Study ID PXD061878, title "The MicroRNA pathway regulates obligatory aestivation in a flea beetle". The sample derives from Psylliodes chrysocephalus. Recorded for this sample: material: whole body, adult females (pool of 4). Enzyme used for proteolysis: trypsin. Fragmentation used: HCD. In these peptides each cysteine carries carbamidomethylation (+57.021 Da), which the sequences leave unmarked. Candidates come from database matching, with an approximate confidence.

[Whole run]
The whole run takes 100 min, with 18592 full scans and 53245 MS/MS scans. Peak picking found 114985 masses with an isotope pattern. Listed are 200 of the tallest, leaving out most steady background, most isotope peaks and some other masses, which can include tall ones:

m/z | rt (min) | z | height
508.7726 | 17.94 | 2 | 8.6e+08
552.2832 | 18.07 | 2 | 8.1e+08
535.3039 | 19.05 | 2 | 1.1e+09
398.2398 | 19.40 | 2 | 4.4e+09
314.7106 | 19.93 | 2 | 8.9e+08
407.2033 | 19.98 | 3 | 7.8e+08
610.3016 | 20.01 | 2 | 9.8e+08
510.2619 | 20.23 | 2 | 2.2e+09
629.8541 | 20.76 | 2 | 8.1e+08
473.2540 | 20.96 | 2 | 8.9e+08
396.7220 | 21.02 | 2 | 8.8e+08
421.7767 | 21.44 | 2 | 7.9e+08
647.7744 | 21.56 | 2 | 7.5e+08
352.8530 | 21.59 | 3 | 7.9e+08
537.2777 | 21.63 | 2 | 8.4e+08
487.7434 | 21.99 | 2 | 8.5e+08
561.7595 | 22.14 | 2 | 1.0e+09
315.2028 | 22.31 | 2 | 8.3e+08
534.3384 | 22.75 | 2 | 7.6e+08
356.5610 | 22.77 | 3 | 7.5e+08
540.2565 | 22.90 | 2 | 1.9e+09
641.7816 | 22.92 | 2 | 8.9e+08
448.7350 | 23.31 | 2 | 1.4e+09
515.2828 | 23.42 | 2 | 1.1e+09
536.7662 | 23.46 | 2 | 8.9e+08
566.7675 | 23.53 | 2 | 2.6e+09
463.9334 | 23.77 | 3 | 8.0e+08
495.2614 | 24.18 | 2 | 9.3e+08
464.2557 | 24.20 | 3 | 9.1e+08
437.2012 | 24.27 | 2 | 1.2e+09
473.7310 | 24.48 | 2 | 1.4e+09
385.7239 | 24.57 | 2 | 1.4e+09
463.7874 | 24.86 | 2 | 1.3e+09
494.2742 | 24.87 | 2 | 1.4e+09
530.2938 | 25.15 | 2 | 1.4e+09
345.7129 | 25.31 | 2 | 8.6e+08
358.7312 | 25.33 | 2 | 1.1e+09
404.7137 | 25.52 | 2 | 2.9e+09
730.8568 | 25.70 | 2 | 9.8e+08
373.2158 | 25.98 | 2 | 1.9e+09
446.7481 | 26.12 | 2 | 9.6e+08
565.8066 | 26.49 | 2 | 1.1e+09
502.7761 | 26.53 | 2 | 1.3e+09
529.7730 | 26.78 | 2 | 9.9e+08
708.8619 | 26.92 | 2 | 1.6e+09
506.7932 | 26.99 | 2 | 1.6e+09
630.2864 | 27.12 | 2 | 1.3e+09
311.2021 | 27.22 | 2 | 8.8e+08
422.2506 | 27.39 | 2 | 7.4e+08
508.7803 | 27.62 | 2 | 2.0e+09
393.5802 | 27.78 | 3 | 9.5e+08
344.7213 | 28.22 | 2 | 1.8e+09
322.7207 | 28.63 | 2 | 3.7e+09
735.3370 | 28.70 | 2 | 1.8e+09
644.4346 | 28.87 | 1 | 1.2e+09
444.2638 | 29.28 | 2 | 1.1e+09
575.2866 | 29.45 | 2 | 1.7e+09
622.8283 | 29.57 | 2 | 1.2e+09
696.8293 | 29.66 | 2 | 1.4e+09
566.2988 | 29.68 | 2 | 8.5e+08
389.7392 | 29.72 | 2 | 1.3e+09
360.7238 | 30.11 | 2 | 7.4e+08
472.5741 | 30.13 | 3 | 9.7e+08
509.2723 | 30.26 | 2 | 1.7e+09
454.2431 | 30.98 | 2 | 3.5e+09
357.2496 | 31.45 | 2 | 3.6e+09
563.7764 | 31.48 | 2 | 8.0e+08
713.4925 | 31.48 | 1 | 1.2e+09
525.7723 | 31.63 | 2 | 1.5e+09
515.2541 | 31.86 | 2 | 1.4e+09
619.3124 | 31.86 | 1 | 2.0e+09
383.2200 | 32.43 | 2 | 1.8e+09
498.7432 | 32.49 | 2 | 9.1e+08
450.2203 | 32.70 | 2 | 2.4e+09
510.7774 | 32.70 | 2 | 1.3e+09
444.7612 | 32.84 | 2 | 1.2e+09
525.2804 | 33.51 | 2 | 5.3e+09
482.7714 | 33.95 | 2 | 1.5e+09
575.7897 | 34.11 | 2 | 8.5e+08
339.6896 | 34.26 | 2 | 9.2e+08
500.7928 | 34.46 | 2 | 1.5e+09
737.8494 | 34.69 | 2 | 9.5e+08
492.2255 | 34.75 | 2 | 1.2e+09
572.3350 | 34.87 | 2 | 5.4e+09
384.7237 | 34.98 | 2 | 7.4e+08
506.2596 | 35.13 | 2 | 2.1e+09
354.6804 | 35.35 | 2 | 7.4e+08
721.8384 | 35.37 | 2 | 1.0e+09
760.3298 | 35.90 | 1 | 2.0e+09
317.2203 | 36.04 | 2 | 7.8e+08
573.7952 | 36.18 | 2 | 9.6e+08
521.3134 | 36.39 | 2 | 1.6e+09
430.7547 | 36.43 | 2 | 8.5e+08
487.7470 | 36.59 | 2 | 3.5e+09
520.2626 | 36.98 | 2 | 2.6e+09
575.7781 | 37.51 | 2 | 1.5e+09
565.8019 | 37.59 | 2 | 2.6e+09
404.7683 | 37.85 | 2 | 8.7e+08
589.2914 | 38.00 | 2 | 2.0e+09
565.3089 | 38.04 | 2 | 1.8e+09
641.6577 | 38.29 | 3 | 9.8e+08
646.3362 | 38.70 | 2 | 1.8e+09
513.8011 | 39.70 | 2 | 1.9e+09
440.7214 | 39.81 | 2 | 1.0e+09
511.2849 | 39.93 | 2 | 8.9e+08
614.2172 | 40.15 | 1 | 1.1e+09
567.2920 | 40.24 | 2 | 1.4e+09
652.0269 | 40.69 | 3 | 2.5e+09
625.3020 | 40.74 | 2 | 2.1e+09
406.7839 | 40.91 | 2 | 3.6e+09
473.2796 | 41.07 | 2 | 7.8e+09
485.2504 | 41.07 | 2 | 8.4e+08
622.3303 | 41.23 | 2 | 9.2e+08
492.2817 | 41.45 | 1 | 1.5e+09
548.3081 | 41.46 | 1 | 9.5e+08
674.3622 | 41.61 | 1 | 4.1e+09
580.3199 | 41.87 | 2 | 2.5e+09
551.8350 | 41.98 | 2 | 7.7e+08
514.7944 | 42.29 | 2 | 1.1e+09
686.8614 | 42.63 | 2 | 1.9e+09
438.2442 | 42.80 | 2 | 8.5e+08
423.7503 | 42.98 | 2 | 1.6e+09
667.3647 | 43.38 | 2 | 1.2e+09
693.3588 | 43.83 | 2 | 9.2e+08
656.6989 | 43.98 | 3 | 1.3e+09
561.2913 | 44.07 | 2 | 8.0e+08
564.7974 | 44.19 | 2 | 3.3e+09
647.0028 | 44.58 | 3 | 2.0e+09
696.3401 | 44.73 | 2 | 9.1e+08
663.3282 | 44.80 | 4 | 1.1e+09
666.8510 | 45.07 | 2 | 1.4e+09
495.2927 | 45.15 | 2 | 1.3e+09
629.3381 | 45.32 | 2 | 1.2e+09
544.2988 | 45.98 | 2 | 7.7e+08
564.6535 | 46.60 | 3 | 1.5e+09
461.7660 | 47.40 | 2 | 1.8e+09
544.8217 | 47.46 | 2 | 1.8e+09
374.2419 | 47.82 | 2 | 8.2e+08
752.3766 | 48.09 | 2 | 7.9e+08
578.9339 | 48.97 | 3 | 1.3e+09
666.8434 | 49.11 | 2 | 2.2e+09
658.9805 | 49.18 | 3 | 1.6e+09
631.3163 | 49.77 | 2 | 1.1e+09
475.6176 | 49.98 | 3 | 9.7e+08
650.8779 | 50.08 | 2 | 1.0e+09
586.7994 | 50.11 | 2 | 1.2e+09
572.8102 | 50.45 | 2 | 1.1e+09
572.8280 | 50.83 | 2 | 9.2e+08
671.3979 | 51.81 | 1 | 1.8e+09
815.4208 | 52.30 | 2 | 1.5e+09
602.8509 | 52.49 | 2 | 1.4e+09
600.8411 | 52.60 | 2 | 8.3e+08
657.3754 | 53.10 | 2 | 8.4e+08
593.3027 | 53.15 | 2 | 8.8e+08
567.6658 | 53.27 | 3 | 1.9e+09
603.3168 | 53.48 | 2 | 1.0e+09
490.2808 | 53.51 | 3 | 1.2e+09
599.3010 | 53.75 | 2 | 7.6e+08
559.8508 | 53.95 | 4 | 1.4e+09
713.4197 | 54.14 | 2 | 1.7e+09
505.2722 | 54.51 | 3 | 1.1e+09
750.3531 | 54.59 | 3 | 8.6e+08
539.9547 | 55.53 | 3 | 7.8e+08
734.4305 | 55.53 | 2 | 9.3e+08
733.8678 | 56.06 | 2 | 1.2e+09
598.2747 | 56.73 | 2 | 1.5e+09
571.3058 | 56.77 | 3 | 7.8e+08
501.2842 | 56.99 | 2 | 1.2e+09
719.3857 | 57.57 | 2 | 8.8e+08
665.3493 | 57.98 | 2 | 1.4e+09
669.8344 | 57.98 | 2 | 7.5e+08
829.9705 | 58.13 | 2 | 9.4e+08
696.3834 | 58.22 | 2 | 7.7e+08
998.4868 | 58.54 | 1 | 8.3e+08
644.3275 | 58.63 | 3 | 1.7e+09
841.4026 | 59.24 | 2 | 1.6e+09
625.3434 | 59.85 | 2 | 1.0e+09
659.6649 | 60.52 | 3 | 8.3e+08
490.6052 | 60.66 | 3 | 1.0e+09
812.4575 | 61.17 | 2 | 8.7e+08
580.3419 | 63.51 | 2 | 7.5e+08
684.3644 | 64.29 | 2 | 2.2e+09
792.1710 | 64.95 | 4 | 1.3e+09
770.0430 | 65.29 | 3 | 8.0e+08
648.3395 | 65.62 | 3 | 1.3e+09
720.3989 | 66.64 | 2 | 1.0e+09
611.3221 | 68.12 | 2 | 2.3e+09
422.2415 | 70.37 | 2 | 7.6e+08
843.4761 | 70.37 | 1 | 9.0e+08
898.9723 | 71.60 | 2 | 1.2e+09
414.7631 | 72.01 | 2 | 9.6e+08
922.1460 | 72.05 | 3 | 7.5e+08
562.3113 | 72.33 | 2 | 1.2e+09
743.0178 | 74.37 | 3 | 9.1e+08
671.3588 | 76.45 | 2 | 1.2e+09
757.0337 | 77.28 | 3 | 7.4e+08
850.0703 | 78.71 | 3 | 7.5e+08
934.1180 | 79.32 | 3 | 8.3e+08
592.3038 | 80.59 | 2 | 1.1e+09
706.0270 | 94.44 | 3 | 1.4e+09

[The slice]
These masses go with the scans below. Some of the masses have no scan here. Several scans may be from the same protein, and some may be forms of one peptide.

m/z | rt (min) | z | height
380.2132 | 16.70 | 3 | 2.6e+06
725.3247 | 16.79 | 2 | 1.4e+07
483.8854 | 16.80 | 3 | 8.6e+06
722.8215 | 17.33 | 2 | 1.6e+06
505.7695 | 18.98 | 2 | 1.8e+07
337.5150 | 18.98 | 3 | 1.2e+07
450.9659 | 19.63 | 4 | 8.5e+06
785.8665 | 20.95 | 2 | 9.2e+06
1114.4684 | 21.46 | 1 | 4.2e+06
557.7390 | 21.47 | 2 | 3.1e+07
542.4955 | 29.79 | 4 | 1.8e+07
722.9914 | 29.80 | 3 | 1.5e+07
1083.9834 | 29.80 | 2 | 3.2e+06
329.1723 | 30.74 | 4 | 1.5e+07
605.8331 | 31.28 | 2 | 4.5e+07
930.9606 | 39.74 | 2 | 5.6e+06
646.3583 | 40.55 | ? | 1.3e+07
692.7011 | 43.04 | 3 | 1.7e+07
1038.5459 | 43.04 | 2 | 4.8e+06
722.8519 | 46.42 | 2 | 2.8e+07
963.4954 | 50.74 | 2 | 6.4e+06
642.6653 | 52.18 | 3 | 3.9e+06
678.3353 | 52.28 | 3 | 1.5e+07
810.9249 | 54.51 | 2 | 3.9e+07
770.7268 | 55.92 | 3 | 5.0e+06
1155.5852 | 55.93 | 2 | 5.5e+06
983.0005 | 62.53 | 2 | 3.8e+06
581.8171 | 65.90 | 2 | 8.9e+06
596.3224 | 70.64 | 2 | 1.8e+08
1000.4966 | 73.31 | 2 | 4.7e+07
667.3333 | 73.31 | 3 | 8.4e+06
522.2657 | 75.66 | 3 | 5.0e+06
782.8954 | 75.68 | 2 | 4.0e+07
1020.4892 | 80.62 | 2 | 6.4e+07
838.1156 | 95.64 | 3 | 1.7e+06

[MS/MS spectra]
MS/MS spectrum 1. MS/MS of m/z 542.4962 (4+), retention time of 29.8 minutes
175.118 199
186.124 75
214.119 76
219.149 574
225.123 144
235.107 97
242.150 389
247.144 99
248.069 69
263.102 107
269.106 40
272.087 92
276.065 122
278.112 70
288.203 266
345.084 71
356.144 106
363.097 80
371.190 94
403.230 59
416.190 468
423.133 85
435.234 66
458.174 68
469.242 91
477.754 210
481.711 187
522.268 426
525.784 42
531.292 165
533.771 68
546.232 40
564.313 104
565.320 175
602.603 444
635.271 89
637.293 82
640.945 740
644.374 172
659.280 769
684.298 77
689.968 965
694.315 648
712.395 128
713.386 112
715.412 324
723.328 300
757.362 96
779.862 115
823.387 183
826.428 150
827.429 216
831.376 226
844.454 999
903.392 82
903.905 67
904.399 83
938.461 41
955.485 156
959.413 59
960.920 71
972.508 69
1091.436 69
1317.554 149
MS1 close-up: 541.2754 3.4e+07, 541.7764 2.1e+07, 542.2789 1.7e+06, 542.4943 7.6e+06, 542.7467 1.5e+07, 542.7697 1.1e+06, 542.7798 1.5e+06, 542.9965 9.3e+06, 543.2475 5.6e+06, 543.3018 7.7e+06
Assigned peaks:
y1	175.118
y3	435.234
y4	522.268
y5	637.293
y6	694.315
y7	831.376
y7++	416.190
y8++	481.711
y9++	546.232
y11	1317.554
y11++	659.280
y12++	723.328
y13++	779.862
y14++	823.387
y15++	903.392
y15+++	602.603
y16++	960.920
y16+++	640.945
y17+++	689.968
b2	247.144
a2	219.149
int FD-CO	235.107
int CS	248.069
int FD	263.102
int MH	269.106
int DC	276.065
int DCS-H2O	345.084
int PEE	356.144
int DCS	363.097
int FDC	423.133
Best hit: VFDCSLKPEEMHGDSPYR
Conf.: 0.99
Protein: Calreticulin (PSYICH_LOCUS3617, A0A9P0CJQ3)
Further peaks fit a co-eluting peptide: LQEALQDLR [z=2] - b2 242.150, y2 288.203, b3 371.190, y3 403.230, y4 531.292, y5 644.374, y6 715.412, y7 844.454, y8 972.508

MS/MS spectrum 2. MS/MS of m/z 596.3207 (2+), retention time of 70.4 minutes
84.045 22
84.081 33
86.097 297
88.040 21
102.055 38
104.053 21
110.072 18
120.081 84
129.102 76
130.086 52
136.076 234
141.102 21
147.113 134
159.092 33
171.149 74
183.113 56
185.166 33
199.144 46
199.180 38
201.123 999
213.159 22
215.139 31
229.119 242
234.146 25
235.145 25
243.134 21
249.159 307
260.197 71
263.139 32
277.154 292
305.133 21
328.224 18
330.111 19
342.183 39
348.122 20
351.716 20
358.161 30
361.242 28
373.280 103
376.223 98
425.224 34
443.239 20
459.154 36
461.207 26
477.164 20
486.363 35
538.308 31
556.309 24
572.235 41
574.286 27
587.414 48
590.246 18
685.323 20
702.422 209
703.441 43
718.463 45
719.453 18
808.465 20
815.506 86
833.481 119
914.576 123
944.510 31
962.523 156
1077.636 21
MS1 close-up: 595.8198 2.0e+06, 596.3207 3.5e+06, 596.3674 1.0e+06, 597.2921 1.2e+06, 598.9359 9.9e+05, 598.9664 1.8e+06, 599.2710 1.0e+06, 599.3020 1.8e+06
Assigned peaks: nothing assigned
Best hit: unknown
Part of the spectrum fits: IYVLPMLTIK [z=2] - y1 147.113, y2 260.197, b2 277.154, y3 361.242, b3 376.223, y6 702.422, y7 815.506, y8 914.576, y9 1077.636

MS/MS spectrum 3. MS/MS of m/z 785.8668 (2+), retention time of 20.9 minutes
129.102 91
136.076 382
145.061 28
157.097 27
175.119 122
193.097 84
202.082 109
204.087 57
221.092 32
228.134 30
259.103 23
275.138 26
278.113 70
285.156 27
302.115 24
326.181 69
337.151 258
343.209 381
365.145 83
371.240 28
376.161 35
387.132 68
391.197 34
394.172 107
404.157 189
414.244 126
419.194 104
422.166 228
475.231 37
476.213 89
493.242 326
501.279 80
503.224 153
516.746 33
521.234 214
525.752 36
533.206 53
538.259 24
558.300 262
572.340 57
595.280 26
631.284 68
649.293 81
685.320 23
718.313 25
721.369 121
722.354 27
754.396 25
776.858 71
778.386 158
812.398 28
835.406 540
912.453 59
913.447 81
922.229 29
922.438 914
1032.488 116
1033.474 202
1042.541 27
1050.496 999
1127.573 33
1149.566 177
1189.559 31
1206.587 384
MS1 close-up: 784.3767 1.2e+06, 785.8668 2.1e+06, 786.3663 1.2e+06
Assigned peaks:
y1	175.119
y7++	476.213
y8	1050.496
y8++	525.752
y9	1149.566
y10	1206.587
b2	145.061
b3	202.082
b4	365.145
b5	422.166
b6	521.234
y8-H2O	1032.488
y8-NH3	1033.474
y8-H2O++	516.746
y10-NH3	1189.559
y10-NH3++	595.280
b5-H2O	404.157
b6-H2O	503.224
a4	337.151
a5	394.172
a6	493.242
parent-H2O++	776.858
int GV-CO	129.102
int GV	157.097
int GY-CO	193.097
int GY	221.092
int GYG	278.113
immonium Y	136.076
Best hit: GSGYGVVQ[+0.9840]SYHPYR
Conf.: 0.90
Protein: RRM domain-containing protein (PSYICH_LOCUS1468, A0A9P0CKN0)

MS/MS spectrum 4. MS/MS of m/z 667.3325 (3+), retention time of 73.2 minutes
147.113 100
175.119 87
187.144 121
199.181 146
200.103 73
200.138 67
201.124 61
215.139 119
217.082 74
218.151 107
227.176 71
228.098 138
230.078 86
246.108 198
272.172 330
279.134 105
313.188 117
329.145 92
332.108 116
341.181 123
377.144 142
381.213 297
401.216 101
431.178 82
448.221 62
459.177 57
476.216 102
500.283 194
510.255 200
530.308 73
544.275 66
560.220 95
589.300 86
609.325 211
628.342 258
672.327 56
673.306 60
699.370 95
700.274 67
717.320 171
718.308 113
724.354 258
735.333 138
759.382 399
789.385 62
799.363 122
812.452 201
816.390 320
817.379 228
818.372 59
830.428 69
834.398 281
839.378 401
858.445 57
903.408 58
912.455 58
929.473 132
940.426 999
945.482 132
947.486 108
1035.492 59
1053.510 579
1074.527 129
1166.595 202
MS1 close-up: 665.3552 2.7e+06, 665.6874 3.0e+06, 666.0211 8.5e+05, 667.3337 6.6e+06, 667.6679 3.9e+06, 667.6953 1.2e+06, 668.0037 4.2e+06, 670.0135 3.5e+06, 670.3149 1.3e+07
Assigned peaks:
y1	147.113
y2	218.151
y3	381.213
y4	510.255
y5	609.325
y6	724.354
y7	839.378
y8	940.426
y9	1053.510
y10	1166.595
b3	246.108
b7	735.333
b8	834.398
b9	947.486
y2-H2O	200.138
y2-NH3	201.124
y9-H2O	1035.492
b3-H2O	228.098
b4-H2O	341.181
b7-H2O	717.320
b7-NH3	718.308
b8-H2O	816.390
b8-NH3	817.379
b9-H2O	929.473
int TI-CO	187.144
int LI-CO	199.181
int TI	215.139
int TD	217.082
int LI	227.176
int DN	230.078
int DNV	329.145
int TDD	332.108
int FDN	377.144
int TDDV	431.178
int FDNV	476.216
Best hit: SGTIFDNVLITDDVEYAK
Conf.: 0.99
Protein: Calreticulin (PSYICH_LOCUS3617, A0A9P0CJQ3)

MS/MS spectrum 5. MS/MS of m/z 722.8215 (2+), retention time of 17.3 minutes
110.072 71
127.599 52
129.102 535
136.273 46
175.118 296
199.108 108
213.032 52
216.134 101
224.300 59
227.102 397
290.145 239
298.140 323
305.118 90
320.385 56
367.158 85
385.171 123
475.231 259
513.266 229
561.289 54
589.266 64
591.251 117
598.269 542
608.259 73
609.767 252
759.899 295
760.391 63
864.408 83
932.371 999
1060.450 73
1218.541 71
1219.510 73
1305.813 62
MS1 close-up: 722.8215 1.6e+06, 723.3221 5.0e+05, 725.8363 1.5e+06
Assigned peaks:
y1	175.118
y2	290.145
y4	591.251
y7	932.371
y10	1218.541
y10++	609.767
b2	227.102
b3	298.140
b4	385.171
b5	513.266
b4-H2O	367.158
a2	199.108
int SK	216.134
Best hit: PEASKPEDWDDR
Conf.: 0.99
Protein: Calreticulin (PSYICH_LOCUS3617, A0A9P0CJQ3)

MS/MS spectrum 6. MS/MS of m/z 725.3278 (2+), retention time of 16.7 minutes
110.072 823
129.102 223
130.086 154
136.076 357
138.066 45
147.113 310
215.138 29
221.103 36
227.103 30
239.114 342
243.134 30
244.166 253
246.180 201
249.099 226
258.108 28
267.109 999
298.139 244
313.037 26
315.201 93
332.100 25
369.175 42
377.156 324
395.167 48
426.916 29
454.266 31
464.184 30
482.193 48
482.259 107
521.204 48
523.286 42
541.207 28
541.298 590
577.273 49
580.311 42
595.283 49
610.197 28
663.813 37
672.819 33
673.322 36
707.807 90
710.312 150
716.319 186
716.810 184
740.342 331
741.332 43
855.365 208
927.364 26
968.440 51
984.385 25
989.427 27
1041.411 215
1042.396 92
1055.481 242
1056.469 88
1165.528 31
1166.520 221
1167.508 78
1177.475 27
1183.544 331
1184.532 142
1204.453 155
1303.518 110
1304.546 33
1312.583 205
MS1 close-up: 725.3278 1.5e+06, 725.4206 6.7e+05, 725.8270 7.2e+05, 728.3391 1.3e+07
Assigned peaks:
y1	147.113
y2	246.180
y5	523.286
y6	580.311
y7	740.342
y8	855.365
y9	968.440
y10	1055.481
y11	1183.544
y12	1312.583
b2	267.109
b3	395.167
b4	482.193
b5	595.283
b6	710.312
b8	927.364
b8++	464.184
b9	984.385
b10	1041.411
b10++	521.204
b11	1204.453
b12	1303.518
y1-H2O	129.102
y1-NH3	130.086
y11-H2O	1165.528
y11-NH3	1166.520
b2-H2O	249.099
b3-H2O	377.156
b5-H2O	577.273
a2	239.114
parent-H2O++	716.319
parent-NH3++	716.810
int EQ	258.108
int CGGG	332.100
immonium H	110.072
immonium Y	136.076
Best hit: HEQSIDCGGGYVK
Conf.: 0.99
Protein: Calreticulin (PSYICH_LOCUS3617, A0A9P0CJQ3)

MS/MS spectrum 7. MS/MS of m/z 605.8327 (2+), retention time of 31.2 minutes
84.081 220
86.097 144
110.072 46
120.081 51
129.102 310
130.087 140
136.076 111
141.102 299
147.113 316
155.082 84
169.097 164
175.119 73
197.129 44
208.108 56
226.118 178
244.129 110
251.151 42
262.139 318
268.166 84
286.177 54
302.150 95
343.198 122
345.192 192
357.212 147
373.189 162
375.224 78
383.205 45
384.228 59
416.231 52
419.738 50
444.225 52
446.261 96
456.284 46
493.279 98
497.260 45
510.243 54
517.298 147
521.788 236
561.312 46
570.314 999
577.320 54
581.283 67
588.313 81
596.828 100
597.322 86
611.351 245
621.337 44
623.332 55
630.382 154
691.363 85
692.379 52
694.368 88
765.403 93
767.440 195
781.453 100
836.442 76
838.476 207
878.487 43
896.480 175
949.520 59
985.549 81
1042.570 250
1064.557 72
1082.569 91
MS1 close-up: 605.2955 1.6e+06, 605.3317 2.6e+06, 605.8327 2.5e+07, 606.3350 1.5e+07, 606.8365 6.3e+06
Assigned peaks:
y1	147.113
y2	262.139
y3	375.224
y4	446.261
y5	517.298
y6	630.382
y7	767.440
y7++	384.228
y8	838.476
y8++	419.738
y9	985.549
y9++	493.279
y10	1042.570
y10++	521.788
y11++	570.314
b2	169.097
b3	226.118
b4	373.189
b5	444.225
b6	581.283
b7	694.368
b8	765.403
b8++	383.205
b9	836.442
b10	949.520
b11	1064.557
y1-H2O	129.102
y1-NH3	130.087
y2-H2O	244.129
y3-H2O	357.212
y11-H2O++	561.312
b3-H2O	208.108
a2	141.102
a4	345.192
a5	416.231
parent-H2O++	596.828
parent-NH3++	597.322
int PG	155.082
int HL	251.151
int PGF	302.150
int PGFAH	510.243
int PGFAHL	623.332
immonium K-NH3	84.081
immonium L/I	86.097
immonium H	110.072
immonium F	120.081
Best hit: APGFAHLAALDK
Conf.: 0.99
Protein: Complex I-49kD (PSYICH_LOCUS192, A0A9P0CHT5)

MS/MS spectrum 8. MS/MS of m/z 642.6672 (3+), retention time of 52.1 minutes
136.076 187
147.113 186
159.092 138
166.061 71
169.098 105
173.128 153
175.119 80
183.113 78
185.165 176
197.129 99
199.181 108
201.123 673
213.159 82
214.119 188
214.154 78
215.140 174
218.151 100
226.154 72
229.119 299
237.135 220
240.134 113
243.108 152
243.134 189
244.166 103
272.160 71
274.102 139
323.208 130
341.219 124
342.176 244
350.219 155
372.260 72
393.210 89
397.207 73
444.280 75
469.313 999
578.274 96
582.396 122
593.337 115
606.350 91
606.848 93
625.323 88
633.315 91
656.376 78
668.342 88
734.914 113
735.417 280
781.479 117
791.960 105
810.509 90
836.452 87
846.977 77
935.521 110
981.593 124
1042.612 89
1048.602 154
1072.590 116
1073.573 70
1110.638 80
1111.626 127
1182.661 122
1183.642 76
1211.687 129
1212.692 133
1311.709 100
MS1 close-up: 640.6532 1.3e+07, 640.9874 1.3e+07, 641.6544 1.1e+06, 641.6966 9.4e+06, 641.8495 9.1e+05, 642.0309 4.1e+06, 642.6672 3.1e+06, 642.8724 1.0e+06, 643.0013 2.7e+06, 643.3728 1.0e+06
Assigned peaks:
y1	147.113
y3	372.260
y4	469.313
y5	582.396
y7	810.509
y9	1111.626
y10	1182.661
y11	1311.709
b2	229.119
a2	201.123
int ESG	274.102
int PPK	323.208
immonium W	159.092
Best hit: VESGELEADWDLLPPKK
Conf.: 0.99
Protein: Calreticulin (PSYICH_LOCUS3617, A0A9P0CJQ3)
Further peaks fit a co-eluting peptide: VHLVGIDIFSGK [z=2] - b2 237.135, b3 350.219, y8 836.452, y9 935.521, y10 1048.602

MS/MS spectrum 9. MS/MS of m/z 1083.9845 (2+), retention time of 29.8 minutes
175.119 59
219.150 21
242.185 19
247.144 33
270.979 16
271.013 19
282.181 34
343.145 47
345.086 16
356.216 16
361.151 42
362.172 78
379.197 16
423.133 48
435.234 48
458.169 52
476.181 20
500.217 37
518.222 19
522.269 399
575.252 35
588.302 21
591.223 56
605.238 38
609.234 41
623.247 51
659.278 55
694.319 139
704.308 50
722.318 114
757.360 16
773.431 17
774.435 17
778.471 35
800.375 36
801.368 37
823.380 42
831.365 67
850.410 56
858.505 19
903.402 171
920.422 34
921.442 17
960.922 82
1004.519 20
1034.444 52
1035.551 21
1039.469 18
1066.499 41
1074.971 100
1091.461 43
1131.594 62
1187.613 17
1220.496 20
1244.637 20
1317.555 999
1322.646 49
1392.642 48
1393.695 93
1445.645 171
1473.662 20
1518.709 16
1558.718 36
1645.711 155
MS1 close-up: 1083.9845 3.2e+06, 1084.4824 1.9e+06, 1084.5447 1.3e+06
Same neutral mass as scan 1, in a different charge state and at about the same time. The peaks in common include that scan's y4, y6, y7, y11, y11++, y14++, y15++ and y16++.
Assigned peaks:
y1	175.119
y3	435.234
y4	522.269
y6	694.319
y7	831.365
y9	1091.461
y10	1220.496
y11	1317.555
y11++	659.278
y12	1445.645
y13	1558.718
y14++	823.380
y15++	903.402
y16++	960.922
y17++	1034.444
b2	247.144
b3	362.172
b5	609.234
b6	722.318
b7	850.410
b12	1473.662
b14	1645.711
b5-H2O	591.223
b6-H2O	704.308
a2	219.150
parent-H2O++	1074.971
int LK	242.185
int CSL-H2O	343.145
int CSL	361.151
int FDC	423.133
int DCSL	476.181
Best hit: VFDCSLKPEEMHGDSPYR
Conf.: 0.99
Protein: Calreticulin (PSYICH_LOCUS3617, A0A9P0CJQ3)

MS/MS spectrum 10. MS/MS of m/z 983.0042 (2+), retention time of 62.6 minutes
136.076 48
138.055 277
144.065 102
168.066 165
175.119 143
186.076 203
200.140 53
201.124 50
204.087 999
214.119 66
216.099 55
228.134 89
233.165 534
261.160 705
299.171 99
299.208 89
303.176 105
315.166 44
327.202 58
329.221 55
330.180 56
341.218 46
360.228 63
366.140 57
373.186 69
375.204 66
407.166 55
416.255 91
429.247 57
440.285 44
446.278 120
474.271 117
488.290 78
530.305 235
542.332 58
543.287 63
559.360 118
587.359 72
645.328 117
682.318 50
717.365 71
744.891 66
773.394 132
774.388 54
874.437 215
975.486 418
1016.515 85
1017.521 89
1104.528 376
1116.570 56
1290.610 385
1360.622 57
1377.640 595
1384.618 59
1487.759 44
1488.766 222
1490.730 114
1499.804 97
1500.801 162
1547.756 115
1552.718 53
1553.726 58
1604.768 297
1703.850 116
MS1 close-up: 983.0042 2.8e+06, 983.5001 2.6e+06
Assigned peaks:
y1	175.119
y2	303.176
y4	530.305
y5	645.328
y6	773.394
y7	874.437
y8	975.486
y9	1104.528
y10	1290.610
y11	1377.640
y12	1490.730
y13	1547.756
y14	1604.768
y15	1703.850
b2	261.160
b3	360.228
b5	474.271
b6	587.359
y11-NH3	1360.622
a2	233.165
a5	446.278
a6	559.360
int NL-CO	200.140
int LS	201.124
int VGG	214.119
int NL	228.134
int GGLS	315.166
int VGGL	327.202
Best hit: LFVGGLSWETTQDNLQR selected as M+1
Conf.: 0.99
Protein: RRM domain-containing protein (PSYICH_LOCUS1468, A0A9P0CKN0)

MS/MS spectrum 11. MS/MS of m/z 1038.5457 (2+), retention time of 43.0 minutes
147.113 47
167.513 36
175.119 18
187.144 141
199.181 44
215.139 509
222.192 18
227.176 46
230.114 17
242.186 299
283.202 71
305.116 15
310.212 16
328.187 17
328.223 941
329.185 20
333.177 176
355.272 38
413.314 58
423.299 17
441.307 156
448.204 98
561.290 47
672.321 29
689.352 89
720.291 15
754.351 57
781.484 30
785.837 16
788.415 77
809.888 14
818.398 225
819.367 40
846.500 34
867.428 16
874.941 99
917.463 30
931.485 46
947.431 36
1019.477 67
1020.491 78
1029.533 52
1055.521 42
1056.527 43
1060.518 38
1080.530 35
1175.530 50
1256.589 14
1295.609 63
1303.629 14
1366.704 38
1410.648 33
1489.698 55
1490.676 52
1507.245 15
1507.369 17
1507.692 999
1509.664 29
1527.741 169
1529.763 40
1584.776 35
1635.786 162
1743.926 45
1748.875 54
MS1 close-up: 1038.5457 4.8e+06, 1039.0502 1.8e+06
Assigned peaks:
y1	147.113
y3	333.177
y4	448.204
y5	561.290
y6	689.352
y7	788.415
y8	917.463
y9	1080.530
y11	1295.609
y12	1410.648
y13	1507.692
y13++	754.351
y14	1635.786
y14++	818.398
y15	1748.875
y15++	874.941
y16++	931.485
b2	215.139
b3	328.223
b4	441.307
b7	781.484
b15	1743.926
y6-NH3	672.321
y13-H2O	1489.698
y13-NH3	1490.676
y14-NH3++	809.888
b3-H2O	310.212
b4-H2O	423.299
a2	187.144
a4	413.314
parent-H2O++	1029.533
int LI-CO	199.181
int LI	227.176
int IK	242.186
int IIK	355.272
Best hit: TLIIKPDNTYEVQIDGEK
Conf.: 0.99
Protein: Calreticulin (PSYICH_LOCUS3617, A0A9P0CJQ3)

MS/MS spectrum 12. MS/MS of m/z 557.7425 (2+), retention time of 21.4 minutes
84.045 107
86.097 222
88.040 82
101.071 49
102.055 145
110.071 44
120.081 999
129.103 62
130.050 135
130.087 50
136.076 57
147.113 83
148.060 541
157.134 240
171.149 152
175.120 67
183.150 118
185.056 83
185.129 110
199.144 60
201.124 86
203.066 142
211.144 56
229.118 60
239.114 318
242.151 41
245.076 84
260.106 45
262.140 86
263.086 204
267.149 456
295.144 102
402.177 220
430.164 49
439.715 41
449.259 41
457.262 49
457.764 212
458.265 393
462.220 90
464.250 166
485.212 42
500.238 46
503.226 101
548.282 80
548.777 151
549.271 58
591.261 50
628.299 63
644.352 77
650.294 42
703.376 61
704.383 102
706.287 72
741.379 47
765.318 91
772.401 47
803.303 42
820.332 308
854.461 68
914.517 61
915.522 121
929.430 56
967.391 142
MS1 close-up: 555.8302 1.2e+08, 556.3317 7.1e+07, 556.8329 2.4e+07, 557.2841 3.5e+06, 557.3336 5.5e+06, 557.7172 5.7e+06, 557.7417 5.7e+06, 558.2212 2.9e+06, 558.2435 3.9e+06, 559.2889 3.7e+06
Assigned peaks:
y1	147.113
y2	262.140
y4	462.220
y5	591.261
y6	706.287
y7	820.332
y8	967.391
b2	295.144
y1-H2O	129.103
y1-NH3	130.087
y7-NH3	803.303
a2	267.149
immonium E-H2O	84.045
immonium D	88.040
immonium E	102.055
immonium F	120.081
Best hit: FFNDEAEDK
Conf.: 0.90
Protein: Calreticulin (PSYICH_LOCUS3617, A0A9P0CJQ3)
Further peaks fit a co-eluting peptide: THYTFDSDE [z=2] - y1 148.060, b2 239.114, y2 263.086, b3 402.177, b4 503.226, b5 650.294, b6 765.318

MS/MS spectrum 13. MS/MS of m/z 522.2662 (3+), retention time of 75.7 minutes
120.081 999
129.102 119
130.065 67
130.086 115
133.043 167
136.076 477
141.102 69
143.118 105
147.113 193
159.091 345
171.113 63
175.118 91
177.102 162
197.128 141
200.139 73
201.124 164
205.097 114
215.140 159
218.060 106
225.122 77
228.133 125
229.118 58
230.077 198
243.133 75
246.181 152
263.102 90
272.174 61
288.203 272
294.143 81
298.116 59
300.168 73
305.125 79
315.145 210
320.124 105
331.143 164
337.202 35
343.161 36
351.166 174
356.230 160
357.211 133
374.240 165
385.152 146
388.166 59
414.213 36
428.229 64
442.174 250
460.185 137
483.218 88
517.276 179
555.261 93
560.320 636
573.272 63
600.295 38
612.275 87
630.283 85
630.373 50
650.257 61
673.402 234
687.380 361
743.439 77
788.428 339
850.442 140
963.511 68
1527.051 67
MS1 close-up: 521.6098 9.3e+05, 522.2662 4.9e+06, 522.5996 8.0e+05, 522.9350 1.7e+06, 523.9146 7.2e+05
Assigned peaks:
y1	147.113
y2	246.181
y3	374.240
y4	560.320
y5	673.402
y5++	337.202
y6	788.428
b2	243.133
b4	460.185
b5	573.272
y1-H2O	129.102
y1-NH3	130.086
y3-H2O	356.230
y3-NH3	357.211
b2-H2O	225.122
b3-H2O	385.152
b4-H2O	442.174
b5-H2O	555.261
b6-H2O	612.275
a2	215.140
int GL-CO	143.118
int GL	171.113
int GF-CO	177.102
int QV-CO	200.139
int DL-CO	201.124
int GF	205.097
int CG	218.060
int QV	228.133
int DL	229.118
int FD	263.102
int LW-CO	272.174
int LW	300.168
int WQ	315.145
int GFD	320.124
int ICG	331.143
int CGLG	388.166
int WQV	414.213
int LWQ	428.229
immonium F	120.081
immonium C(cam)	133.043
immonium W	159.091
Best hit: EICGLGFDLWQVK
Conf.: 0.99
Protein: Calreticulin (PSYICH_LOCUS3617, A0A9P0CJQ3)

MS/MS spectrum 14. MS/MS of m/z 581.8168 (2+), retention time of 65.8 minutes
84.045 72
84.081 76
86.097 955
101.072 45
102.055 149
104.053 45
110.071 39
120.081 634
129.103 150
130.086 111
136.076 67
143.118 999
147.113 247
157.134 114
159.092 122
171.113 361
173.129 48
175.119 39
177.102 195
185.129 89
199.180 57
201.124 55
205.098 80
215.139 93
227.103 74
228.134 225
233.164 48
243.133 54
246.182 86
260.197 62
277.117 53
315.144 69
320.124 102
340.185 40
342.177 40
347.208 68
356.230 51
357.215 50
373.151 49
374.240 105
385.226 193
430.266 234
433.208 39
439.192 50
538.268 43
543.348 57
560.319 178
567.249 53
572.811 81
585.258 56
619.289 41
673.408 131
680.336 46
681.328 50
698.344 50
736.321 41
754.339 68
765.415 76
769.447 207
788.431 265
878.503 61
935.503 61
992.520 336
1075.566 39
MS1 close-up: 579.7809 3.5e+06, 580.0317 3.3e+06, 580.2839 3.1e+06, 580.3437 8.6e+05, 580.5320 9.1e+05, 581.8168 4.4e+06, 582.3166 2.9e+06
Compared with scan 13, the neutral mass is about 402.16 Da lighter. Recurring here: scan 13's y1, y2, y3, y4, y5 and y6. Shifted by that mass: scan 13's b5 to 171.113 (b2 here).
Assigned peaks:
y1	147.113
y2	246.182
y3	374.240
y4	560.319
y5	673.408
y6	788.431
y7	935.503
y8	992.520
b2	171.113
b3	228.134
y1-H2O	129.103
y1-NH3	130.086
y3-H2O	356.230
y3-NH3	357.215
a2	143.118
parent-H2O++	572.811
int GF-CO	177.102
int GF	205.098
int WQ	315.144
int GFD	320.124
int LGFD	433.208
immonium Q-NH3	84.045
immonium K-NH3	84.081
immonium L/I	86.097
immonium Q	101.072
immonium F	120.081
immonium W	159.092
Best hit: GLGFDLWQVK
Conf.: 0.99
Protein: Calreticulin (PSYICH_LOCUS3617, A0A9P0CJQ3)

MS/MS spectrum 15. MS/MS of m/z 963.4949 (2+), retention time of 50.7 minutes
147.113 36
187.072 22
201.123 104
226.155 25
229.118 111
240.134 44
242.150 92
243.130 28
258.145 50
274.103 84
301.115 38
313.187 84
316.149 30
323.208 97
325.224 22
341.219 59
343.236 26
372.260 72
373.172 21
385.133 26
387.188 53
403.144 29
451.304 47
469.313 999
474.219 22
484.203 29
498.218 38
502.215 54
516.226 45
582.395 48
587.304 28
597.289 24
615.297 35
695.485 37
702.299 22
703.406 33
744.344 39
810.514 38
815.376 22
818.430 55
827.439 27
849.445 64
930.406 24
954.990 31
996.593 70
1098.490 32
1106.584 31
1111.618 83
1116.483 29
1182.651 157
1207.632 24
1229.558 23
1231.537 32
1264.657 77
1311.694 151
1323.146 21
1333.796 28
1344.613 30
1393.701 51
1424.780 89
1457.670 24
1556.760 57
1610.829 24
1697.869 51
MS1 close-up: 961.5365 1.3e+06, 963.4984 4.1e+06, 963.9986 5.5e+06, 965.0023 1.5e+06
The same neutral mass as scan 8, at another charge. Shared peaks include that scan's y1, y3, y4, y5, y7, y9, y10 and y11.
Assigned peaks:
y1	147.113
y3	372.260
y4	469.313
y5	582.395
y6	695.485
y7	810.514
y8	996.593
y9	1111.618
y10	1182.651
y11	1311.694
y12	1424.780
y14	1610.829
y15	1697.869
y15++	849.445
b2	229.118
b3	316.149
b4	373.172
b5	502.215
b6	615.297
b7	744.344
b8	815.376
b9	930.406
b10	1116.483
b12	1344.613
b13	1457.670
y4-H2O	451.304
b5-H2O	484.203
b6-H2O	597.289
b10-H2O	1098.490
a2	201.123
a5	474.219
a6	587.304
parent-NH3++	954.990
int GE	187.072
int PK	226.155
int ESG	274.103
int PPK	323.208
int SGEL	387.188
int ESGE	403.144
Best hit: VESGELEADWDLLPPKK
Conf.: 0.99
Protein: Calreticulin (PSYICH_LOCUS3617, A0A9P0CJQ3)

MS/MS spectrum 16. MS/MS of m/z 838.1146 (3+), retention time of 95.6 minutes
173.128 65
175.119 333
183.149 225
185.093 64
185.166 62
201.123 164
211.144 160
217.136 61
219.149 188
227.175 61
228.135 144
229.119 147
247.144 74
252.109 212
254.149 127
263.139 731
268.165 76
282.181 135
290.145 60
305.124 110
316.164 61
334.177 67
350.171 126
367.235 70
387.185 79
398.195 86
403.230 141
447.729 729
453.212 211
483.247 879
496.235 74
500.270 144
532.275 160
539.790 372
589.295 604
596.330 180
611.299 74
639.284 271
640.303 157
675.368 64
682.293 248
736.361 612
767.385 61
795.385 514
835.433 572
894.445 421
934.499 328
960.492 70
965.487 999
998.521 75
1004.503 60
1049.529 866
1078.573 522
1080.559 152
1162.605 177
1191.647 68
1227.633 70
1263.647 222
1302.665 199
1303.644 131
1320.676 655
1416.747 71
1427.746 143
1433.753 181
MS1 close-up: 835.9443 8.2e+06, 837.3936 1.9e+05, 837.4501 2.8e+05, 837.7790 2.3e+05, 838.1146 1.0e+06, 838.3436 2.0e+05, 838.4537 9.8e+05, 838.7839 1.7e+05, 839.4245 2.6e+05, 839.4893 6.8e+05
Assigned peaks:
y1	175.119
y2	290.145
y3	403.230
y4	532.275
y5	589.295
y6	736.361
y7	835.433
y8	934.499
y9	1049.529
y10	1162.605
y11	1263.647
y12	1320.676
y13	1433.753
b2	252.109
b4	496.235
b6	682.293
b7	795.385
b7++	398.195
b8	894.445
b8++	447.729
b9	965.487
b9++	483.247
b10	1078.573
b10++	539.790
b11	1191.647
b11++	596.330
b13++	675.368
y12-H2O	1302.665
y12-NH3	1303.644
y13-NH3	1416.747
a7	767.385
int DI-CO	201.123
int VF-CO	219.149
int II	227.175
int DI	229.119
int VF	247.144
int GTLD	387.185
Best hit: NHMLADIVAIIGTLDVVFGEIDR selected as M+1
Conf.: 0.99
Protein: Complex I-49kD (PSYICH_LOCUS192, A0A9P0CHT5)

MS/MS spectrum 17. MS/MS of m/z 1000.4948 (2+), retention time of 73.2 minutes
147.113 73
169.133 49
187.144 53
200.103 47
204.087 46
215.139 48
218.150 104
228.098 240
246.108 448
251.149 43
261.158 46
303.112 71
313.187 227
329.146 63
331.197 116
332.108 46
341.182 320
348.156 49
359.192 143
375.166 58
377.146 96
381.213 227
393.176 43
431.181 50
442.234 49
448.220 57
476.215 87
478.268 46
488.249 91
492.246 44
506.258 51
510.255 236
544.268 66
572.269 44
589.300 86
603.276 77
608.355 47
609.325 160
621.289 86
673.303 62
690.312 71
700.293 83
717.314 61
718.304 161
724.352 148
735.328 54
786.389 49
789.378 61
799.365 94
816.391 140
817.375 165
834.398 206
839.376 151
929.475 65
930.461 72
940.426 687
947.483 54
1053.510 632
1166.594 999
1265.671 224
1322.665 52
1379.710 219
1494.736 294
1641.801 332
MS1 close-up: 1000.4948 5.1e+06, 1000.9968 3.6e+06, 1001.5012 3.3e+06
The same neutral mass as scan 4, in a different charge state and at about the same time. The peaks in common include scan 4's y3, y4, y5, y6, y7, y8, y9 and y10.
Assigned peaks:
y1	147.113
y2	218.150
y3	381.213
y4	510.255
y5	609.325
y6	724.352
y7	839.376
y8	940.426
y9	1053.510
y10	1166.594
y11	1265.671
y12	1379.710
y13	1494.736
y14	1641.801
b3	246.108
b4	359.192
b5	506.258
b6	621.289
b7	735.328
b8	834.398
b9	947.483
y4-H2O	492.246
b3-H2O	228.098
b4-H2O	341.182
b5-H2O	488.249
b6-H2O	603.276
b7-H2O	717.314
b7-NH3	718.304
b8-H2O	816.391
b8-NH3	817.375
b9-H2O	929.475
b9-NH3	930.461
a4	331.197
a5	478.268
int TI-CO	187.144
int TI	215.139
int IF	261.158
int DNV	329.146
int TDD	332.108
int FDN	377.146
int FDNV	476.215
Best hit: SGTIFDNVLITDDVEYAK
Conf.: 0.99
Protein: Calreticulin (PSYICH_LOCUS3617, A0A9P0CJQ3)

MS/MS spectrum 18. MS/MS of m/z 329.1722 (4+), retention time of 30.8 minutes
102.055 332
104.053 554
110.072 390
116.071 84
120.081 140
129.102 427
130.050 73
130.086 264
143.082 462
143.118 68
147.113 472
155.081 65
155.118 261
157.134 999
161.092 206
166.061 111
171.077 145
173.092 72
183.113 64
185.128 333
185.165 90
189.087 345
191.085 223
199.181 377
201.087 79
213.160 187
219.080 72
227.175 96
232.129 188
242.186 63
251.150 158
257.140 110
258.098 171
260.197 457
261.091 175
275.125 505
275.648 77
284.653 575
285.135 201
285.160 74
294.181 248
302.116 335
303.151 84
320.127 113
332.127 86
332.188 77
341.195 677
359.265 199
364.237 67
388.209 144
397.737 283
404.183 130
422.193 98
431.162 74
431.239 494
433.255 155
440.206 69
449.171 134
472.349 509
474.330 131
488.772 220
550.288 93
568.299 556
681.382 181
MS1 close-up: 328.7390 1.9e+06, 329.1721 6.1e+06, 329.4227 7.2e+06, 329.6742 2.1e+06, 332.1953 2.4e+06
Assigned peaks:
y1	147.113
y2	294.181
y3	431.239
y4	568.299
y4++	284.653
y5	681.382
y5++	341.195
y6++	397.737
y7++	433.255
y8+++	332.188
b2	189.087
b3	320.127
b4	449.171
y1-H2O	129.102
y1-NH3	130.086
y4-H2O	550.288
y8-H2O++	488.772
b2-H2O	171.077
b3-H2O	302.116
b4-H2O	431.162
a2	161.092
int AL-CO	157.134
int EA-CO	173.092
int AL	185.128
int SM-CO	191.085
int LI-CO	199.181
int EA	201.087
int SM	219.080
int LI	227.175
int IH	251.150
int HF-CO	257.140
int ME	261.091
int HH	275.125
int HF	285.135
int MEA	332.127
int LIH	364.237
int IHH	388.209
int HHF	422.193
immonium E	102.055
immonium M	104.053
immonium H	110.072
immonium F	120.081
Best hit: TSMEALIHHFK
Conf.: 0.99
Protein: Complex I-49kD (PSYICH_LOCUS192, A0A9P0CHT5)

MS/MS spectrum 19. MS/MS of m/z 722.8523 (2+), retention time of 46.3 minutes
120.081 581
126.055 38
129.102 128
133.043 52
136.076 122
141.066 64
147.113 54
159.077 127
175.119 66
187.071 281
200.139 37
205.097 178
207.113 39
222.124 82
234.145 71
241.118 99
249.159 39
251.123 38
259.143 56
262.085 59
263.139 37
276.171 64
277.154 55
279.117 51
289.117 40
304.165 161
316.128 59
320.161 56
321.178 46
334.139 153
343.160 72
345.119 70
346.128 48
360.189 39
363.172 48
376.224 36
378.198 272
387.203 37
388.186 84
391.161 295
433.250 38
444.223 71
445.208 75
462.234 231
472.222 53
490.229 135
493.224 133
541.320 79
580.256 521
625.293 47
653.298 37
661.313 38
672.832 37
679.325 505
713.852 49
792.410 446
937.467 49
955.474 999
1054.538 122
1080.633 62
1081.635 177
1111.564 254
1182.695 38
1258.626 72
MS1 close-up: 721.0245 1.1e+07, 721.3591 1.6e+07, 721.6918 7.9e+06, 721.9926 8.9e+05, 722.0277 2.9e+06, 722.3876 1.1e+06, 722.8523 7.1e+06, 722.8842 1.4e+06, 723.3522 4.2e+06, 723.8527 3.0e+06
Assigned peaks:
y1	147.113
y2	234.145
y3	321.178
y4	378.198
y5	493.224
y6	580.256
y7	679.325
y8	792.410
y9	955.474
y10	1054.538
y11	1111.564
y12	1258.626
b2	187.071
b3	334.139
b4	391.161
b5	490.229
b6	653.298
y1-H2O	129.102
y4-H2O	360.189
y7-H2O	661.313
y9-H2O	937.467
b3-H2O	316.128
b5-H2O	472.222
a2	159.077
a5	462.234
parent-H2O++	713.852
int FG	205.097
int YL-CO	249.159
int VY	263.139
int YL	277.154
int FGV	304.165
int GVY	320.161
int VYL	376.224
immonium F	120.081
immonium Y	136.076
Best hit: GEFGVYLVSDGSSK
Conf.: 0.99
Protein: Complex I-49kD (PSYICH_LOCUS192, A0A9P0CHT5)

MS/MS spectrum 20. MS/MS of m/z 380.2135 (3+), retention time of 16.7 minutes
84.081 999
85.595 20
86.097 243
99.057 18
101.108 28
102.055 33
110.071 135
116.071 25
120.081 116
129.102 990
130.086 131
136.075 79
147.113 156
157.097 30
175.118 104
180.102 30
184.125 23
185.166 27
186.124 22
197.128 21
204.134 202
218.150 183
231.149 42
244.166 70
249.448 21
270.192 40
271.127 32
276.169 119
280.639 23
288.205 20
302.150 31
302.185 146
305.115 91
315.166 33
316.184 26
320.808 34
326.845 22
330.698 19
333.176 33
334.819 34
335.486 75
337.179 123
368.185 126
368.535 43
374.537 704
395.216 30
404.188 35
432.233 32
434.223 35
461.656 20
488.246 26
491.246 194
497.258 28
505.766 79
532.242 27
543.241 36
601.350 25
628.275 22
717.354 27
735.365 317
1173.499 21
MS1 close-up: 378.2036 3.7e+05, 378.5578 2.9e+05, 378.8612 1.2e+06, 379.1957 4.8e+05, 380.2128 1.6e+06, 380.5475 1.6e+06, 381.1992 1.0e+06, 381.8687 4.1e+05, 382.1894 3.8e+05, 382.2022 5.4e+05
Assigned peaks:
y1	147.113
y2	204.134
y3	333.176
y4	434.223
y5	491.246
y7	735.365
y7++	368.185
y8++	432.233
y9++	505.766
b2	276.169
y1-H2O	129.102
y1-NH3	130.086
y2-H2O	186.124
y3-H2O	315.166
y7-H2O	717.354
y9-NH3++	497.258
b5-NH3++	316.184
b7-NH3++	395.216
b9-NH3++	488.246
a1	101.108
parent-NH3+++	374.537
int PFG	302.150
int PFGTE	532.242
immonium K-NH3	84.081
immonium E	102.055
immonium F	120.081
Best hit: KFKPFGTEGK
Conf.: 0.99
Protein: Calreticulin (PSYICH_LOCUS3617, A0A9P0CJQ3)

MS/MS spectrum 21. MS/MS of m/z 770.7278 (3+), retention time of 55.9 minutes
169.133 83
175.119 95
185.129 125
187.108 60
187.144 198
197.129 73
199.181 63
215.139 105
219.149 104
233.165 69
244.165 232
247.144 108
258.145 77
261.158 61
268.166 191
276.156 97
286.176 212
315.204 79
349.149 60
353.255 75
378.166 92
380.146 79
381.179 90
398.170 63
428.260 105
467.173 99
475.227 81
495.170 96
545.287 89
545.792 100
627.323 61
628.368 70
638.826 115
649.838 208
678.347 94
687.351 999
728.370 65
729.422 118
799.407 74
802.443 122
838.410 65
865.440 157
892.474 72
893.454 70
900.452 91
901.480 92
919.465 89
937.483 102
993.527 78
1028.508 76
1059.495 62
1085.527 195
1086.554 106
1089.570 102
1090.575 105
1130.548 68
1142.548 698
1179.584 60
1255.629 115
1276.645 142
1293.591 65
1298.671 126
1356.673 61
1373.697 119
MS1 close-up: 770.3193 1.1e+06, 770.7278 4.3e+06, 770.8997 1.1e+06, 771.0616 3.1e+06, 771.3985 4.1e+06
Assigned peaks:
y2	244.165
y3	315.204
y6	628.368
y7	729.422
y8	892.474
y9	993.527
y11	1179.584
y12	1276.645
y12++	638.826
y13	1373.697
y13++	687.351
b2	261.158
b7	838.410
b8	937.483
y13-NH3	1356.673
y13-H2O++	678.347
y14-NH3++	728.370
b8-H2O	919.465
a2	233.165
int QGY	349.149
int PPGE	381.179
Best hit: LFTQGYQVPPGETYTAIEAPK
Conf.: 0.99
Protein: Complex I-49kD (PSYICH_LOCUS192, A0A9P0CHT5)
Further peaks fit a co-eluting peptide: LATIGGYSDEFIVR [z=2] - y1 175.119, b2 185.129, b3 286.176, y7 865.440, y8 1028.508, y9 1085.527, y10 1142.548, y11 1255.629

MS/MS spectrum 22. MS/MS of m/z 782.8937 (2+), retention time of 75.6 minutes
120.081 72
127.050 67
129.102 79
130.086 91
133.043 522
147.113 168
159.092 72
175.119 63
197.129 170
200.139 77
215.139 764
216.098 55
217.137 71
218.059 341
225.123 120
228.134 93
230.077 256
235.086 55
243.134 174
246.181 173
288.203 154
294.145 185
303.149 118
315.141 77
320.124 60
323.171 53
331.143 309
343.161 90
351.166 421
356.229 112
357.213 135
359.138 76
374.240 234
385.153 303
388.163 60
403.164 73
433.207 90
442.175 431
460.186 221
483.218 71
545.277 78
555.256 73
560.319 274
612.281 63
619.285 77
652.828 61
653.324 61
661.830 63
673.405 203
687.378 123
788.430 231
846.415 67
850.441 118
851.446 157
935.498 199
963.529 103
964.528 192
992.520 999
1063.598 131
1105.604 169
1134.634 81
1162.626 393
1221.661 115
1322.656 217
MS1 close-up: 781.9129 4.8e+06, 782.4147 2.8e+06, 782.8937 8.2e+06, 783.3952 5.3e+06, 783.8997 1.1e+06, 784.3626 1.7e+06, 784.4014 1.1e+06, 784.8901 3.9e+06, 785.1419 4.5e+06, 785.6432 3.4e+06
The same neutral mass as scan 13, at another charge and at about the same time. Recurring here: scan 13's b2, b4, y1, y2, y3, y4, y5 and y6.
Assigned peaks:
y1	147.113
y2	246.181
y3	374.240
y4	560.319
y5	673.405
y6	788.430
y7	935.498
y8	992.520
y9	1105.604
y10	1162.626
y11	1322.656
y11++	661.830
b2	243.134
b3	403.164
b4	460.186
y1-H2O	129.102
y1-NH3	130.086
y3-H2O	356.229
y3-NH3	357.213
y11-H2O++	652.828
y11-NH3++	653.324
b2-H2O	225.123
b3-H2O	385.153
b4-H2O	442.175
b5-H2O	555.256
b6-H2O	612.281
a2	215.139
int QV-CO	200.139
int CG	218.059
int QV	228.134
int GFD	320.124
int ICG	331.143
int CGLG	388.163
int LGFD	433.207
immonium F	120.081
immonium C(cam)	133.043
immonium W	159.092
Best hit: EICGLGFDLWQVK
Conf.: 0.99
Protein: Calreticulin (PSYICH_LOCUS3617, A0A9P0CJQ3)
Further peaks fit a co-eluting peptide: DNLSAVLYGINDLR [z=2] - y1 175.119, b2 230.077, y2 288.203, b3 343.161, y6 687.378, y7 850.441, y8 963.529

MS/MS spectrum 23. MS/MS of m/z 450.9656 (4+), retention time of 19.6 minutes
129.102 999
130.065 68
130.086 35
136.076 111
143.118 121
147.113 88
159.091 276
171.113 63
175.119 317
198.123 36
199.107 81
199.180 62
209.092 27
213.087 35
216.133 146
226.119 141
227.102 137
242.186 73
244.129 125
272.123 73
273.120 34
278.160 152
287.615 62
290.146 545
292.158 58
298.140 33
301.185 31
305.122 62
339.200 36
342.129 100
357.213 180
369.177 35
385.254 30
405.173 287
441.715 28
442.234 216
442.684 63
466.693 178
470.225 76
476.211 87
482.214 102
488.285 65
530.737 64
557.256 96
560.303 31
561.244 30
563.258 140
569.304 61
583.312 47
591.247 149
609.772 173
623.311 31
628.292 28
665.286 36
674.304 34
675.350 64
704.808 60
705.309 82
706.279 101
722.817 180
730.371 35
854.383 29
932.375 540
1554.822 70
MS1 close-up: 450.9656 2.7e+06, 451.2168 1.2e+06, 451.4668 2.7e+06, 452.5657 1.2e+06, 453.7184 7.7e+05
Compared with scan 5, the neutral mass is about 356.20 Da heavier. Recurring here: that scan's y1, y2, y4, y7 and y10++. Shifted by that mass: that scan's b2 to 583.312 (b5 here).
Assigned peaks:
y1	175.119
y2	290.146
y3	405.173
y4	591.247
y5	706.279
y7	932.375
y7++	466.693
y8++	530.737
y10++	609.772
y12++	722.817
y12+++	482.214
y14+++	563.258
b2	242.186
b3	357.213
b5	583.312
b5++	292.158
y2-NH3	273.120
y4-NH3++	287.615
y11-H2O++	665.286
b3-H2O	339.200
int SK-H2O	198.123
int PE-CO	199.107
int PE-H2O	209.092
int DP	213.087
int SK	216.133
int PE	227.102
int KD	244.129
int PEA	298.140
int DPE	342.129
int KDPE	470.225
immonium W	159.091
Best hit: IKDPEASKPEDWDDR
Conf.: 0.99
Protein: Calreticulin (PSYICH_LOCUS3617, A0A9P0CJQ3)

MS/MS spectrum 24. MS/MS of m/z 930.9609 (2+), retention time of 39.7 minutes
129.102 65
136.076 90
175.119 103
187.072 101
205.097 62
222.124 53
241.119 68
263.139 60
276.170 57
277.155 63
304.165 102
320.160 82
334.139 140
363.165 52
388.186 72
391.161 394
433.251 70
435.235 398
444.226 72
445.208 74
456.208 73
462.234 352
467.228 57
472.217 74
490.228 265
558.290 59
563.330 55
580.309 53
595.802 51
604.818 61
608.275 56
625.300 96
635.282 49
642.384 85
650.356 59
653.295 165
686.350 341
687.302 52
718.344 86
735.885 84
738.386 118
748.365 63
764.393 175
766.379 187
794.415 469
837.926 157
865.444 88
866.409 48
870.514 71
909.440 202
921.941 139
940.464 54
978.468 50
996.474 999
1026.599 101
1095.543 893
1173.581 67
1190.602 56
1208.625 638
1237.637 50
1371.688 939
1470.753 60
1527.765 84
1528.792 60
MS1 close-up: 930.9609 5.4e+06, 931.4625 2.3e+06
Compared with scan 19, this peptide measures about 416.22 Da heavier. The peaks in common include scan 19's b2, b3, b4, b5 and b6. Moved by the same mass: that scan's y1 to 563.330 (y4 here), y2 to 650.356 (y5 here), y4 to 794.415 (y7 here), y5 to 909.440 (y8 here), y6 to 996.474 (y9 here).
Assigned peaks:
y1	175.119
y3	435.235
y4	563.330
y5	650.356
y7	794.415
y8	909.440
y9	996.474
y10	1095.543
y11	1208.625
y11++	604.818
y12	1371.688
y12++	686.350
y13	1470.753
y13++	735.885
y14	1527.765
y14++	764.393
y15++	837.926
b2	187.072
b3	334.139
b4	391.161
b5	490.228
b6	653.295
b7	766.379
b8	865.444
y9-H2O	978.468
y11-H2O	1190.602
b5-H2O	472.217
b6-H2O	635.282
b7-H2O	748.365
a4	363.165
a5	462.234
a6	625.300
a7	738.386
int FG	205.097
int VY	263.139
int YL	277.155
int FGV	304.165
int GVY	320.160
int FGVY	467.228
immonium Y	136.076
Best hit: GEFGVYLVSDGSSKPYR
Conf.: 0.99
Protein: Complex I-49kD (PSYICH_LOCUS192, A0A9P0CHT5)

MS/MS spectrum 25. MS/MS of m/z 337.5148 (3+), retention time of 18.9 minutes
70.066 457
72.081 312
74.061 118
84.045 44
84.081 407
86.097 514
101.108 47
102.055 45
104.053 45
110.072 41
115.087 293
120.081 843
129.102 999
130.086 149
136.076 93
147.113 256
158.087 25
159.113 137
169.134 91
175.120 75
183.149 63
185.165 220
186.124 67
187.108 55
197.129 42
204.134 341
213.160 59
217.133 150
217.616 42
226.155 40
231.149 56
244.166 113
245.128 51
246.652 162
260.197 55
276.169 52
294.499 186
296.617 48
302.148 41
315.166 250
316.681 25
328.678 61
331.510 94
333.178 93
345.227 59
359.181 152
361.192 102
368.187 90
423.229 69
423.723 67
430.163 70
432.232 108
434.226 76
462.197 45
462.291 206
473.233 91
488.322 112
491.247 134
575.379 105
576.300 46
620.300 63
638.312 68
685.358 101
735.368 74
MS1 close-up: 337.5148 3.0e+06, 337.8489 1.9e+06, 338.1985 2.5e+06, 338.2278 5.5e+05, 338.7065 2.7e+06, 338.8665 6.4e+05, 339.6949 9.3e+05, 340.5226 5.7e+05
Compared with scan 20, this peptide measures about 128.10 Da lighter. Recurring here: scan 20's y1, y2, y3, y4, y5, y7, y7++ and y8++.
Assigned peaks:
y1	147.113
y1++	74.061
y2	204.134
y3	333.178
y4	434.226
y4++	217.616
y5	491.247
y6	638.312
y7	735.368
y7++	368.187
y8++	432.232
b2	276.169
y1-H2O	129.102
y1-NH3	130.086
y2-H2O	186.124
y2-NH3	187.108
y3-H2O	315.166
y3-H2O++	158.087
y5-H2O	473.233
y6-H2O	620.300
y7-H2O++	359.181
y8-H2O++	423.229
y8-NH3++	423.723
a3	345.227
parent-H2O+++	331.510
int PF-CO	217.133
int KP	226.155
int PF	245.128
int PFG	302.148
immonium P	70.066
immonium E-H2O	84.045
immonium K-NH3	84.081
immonium K	101.108
immonium E	102.055
immonium F	120.081
Best hit: FKPFGTEGK
Conf.: 0.99
Protein: Calreticulin (PSYICH_LOCUS3617, A0A9P0CJQ3)

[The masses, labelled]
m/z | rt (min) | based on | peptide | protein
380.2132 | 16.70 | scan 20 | KFKPFGTEGK | Calreticulin (A0A9P0CJQ3)
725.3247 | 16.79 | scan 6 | HEQSIDCGGGYVK | Calreticulin (A0A9P0CJQ3)
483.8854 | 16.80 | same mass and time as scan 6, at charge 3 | HEQSIDCGGGYVK | Calreticulin (A0A9P0CJQ3)
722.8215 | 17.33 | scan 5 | PEASKPEDWDDR | Calreticulin (A0A9P0CJQ3)
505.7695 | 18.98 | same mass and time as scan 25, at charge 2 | FKPFGTEGK | Calreticulin (A0A9P0CJQ3)
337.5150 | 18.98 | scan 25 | FKPFGTEGK | Calreticulin (A0A9P0CJQ3)
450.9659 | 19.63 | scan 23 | IKDPEASKPEDWDDR | Calreticulin (A0A9P0CJQ3)
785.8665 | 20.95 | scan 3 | GSGYGVVQ[+0.9840]SYHPYR | RRM domain-containing protein (A0A9P0CKN0)
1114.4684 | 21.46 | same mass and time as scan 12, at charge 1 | FFNDEAEDK | Calreticulin (A0A9P0CJQ3)
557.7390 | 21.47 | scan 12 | FFNDEAEDK | Calreticulin (A0A9P0CJQ3)
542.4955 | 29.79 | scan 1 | VFDCSLKPEEMHGDSPYR | Calreticulin (A0A9P0CJQ3)
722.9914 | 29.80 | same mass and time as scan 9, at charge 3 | VFDCSLKPEEMHGDSPYR | Calreticulin (A0A9P0CJQ3)
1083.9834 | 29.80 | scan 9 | VFDCSLKPEEMHGDSPYR | Calreticulin (A0A9P0CJQ3)
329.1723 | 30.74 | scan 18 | TSMEALIHHFK | Complex I-49kD (A0A9P0CHT5)
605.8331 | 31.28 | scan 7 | APGFAHLAALDK | Complex I-49kD (A0A9P0CHT5)
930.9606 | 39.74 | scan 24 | GEFGVYLVSDGSSKPYR | Complex I-49kD (A0A9P0CHT5)
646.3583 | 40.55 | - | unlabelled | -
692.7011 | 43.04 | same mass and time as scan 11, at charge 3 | TLIIKPDNTYEVQIDGEK | Calreticulin (A0A9P0CJQ3)
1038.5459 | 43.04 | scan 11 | TLIIKPDNTYEVQIDGEK | Calreticulin (A0A9P0CJQ3)
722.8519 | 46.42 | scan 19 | GEFGVYLVSDGSSK | Complex I-49kD (A0A9P0CHT5)
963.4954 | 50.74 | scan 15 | VESGELEADWDLLPPKK | Calreticulin (A0A9P0CJQ3)
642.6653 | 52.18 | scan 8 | VESGELEADWDLLPPKK | Calreticulin (A0A9P0CJQ3)
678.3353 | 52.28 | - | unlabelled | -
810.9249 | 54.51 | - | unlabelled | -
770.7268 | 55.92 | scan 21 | LFTQGYQVPPGETYTAIEAPK | Complex I-49kD (A0A9P0CHT5)
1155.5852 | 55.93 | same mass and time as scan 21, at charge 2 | LFTQGYQVPPGETYTAIEAPK | Complex I-49kD (A0A9P0CHT5)
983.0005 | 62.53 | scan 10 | LFVGGLSWETTQDNLQR selected as M+1 | RRM domain-containing protein (A0A9P0CKN0)
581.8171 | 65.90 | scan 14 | GLGFDLWQVK | Calreticulin (A0A9P0CJQ3)
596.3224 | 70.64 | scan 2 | unlabelled | -
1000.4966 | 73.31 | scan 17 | SGTIFDNVLITDDVEYAK | Calreticulin (A0A9P0CJQ3)
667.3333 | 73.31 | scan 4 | SGTIFDNVLITDDVEYAK | Calreticulin (A0A9P0CJQ3)
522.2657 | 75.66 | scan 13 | EICGLGFDLWQVK | Calreticulin (A0A9P0CJQ3)
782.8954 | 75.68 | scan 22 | EICGLGFDLWQVK | Calreticulin (A0A9P0CJQ3)
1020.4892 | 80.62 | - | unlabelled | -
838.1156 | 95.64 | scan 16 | NHMLADIVAIIGTLDVVFGEIDR selected as M+1 | Complex I-49kD (A0A9P0CHT5)

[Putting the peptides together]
- Scans 1, 4, 5, 6, 8, 9, 11, 12, 13, 14, 15, 17, 20, 22, 23 and 25: 12 peptides of Calreticulin (PSYICH_LOCUS3617, A0A9P0CJQ3). These scans cover residues 55-63, 79-88, 98-128, 172-221 and 309-339 of its 401 residues.
- Scans 3 and 10: 2 peptides of RRM domain-containing protein (PSYICH_LOCUS1468, A0A9P0CKN0). These scans cover residues 19-35 and 419-432 of its 433 residues.
- Scans 7, 16, 18, 19, 21 and 24: 6 peptides of Complex I-49kD (PSYICH_LOCUS192, A0A9P0CHT5). These scans cover residues 375-423, 428-439 and 443-465 of its 465 residues.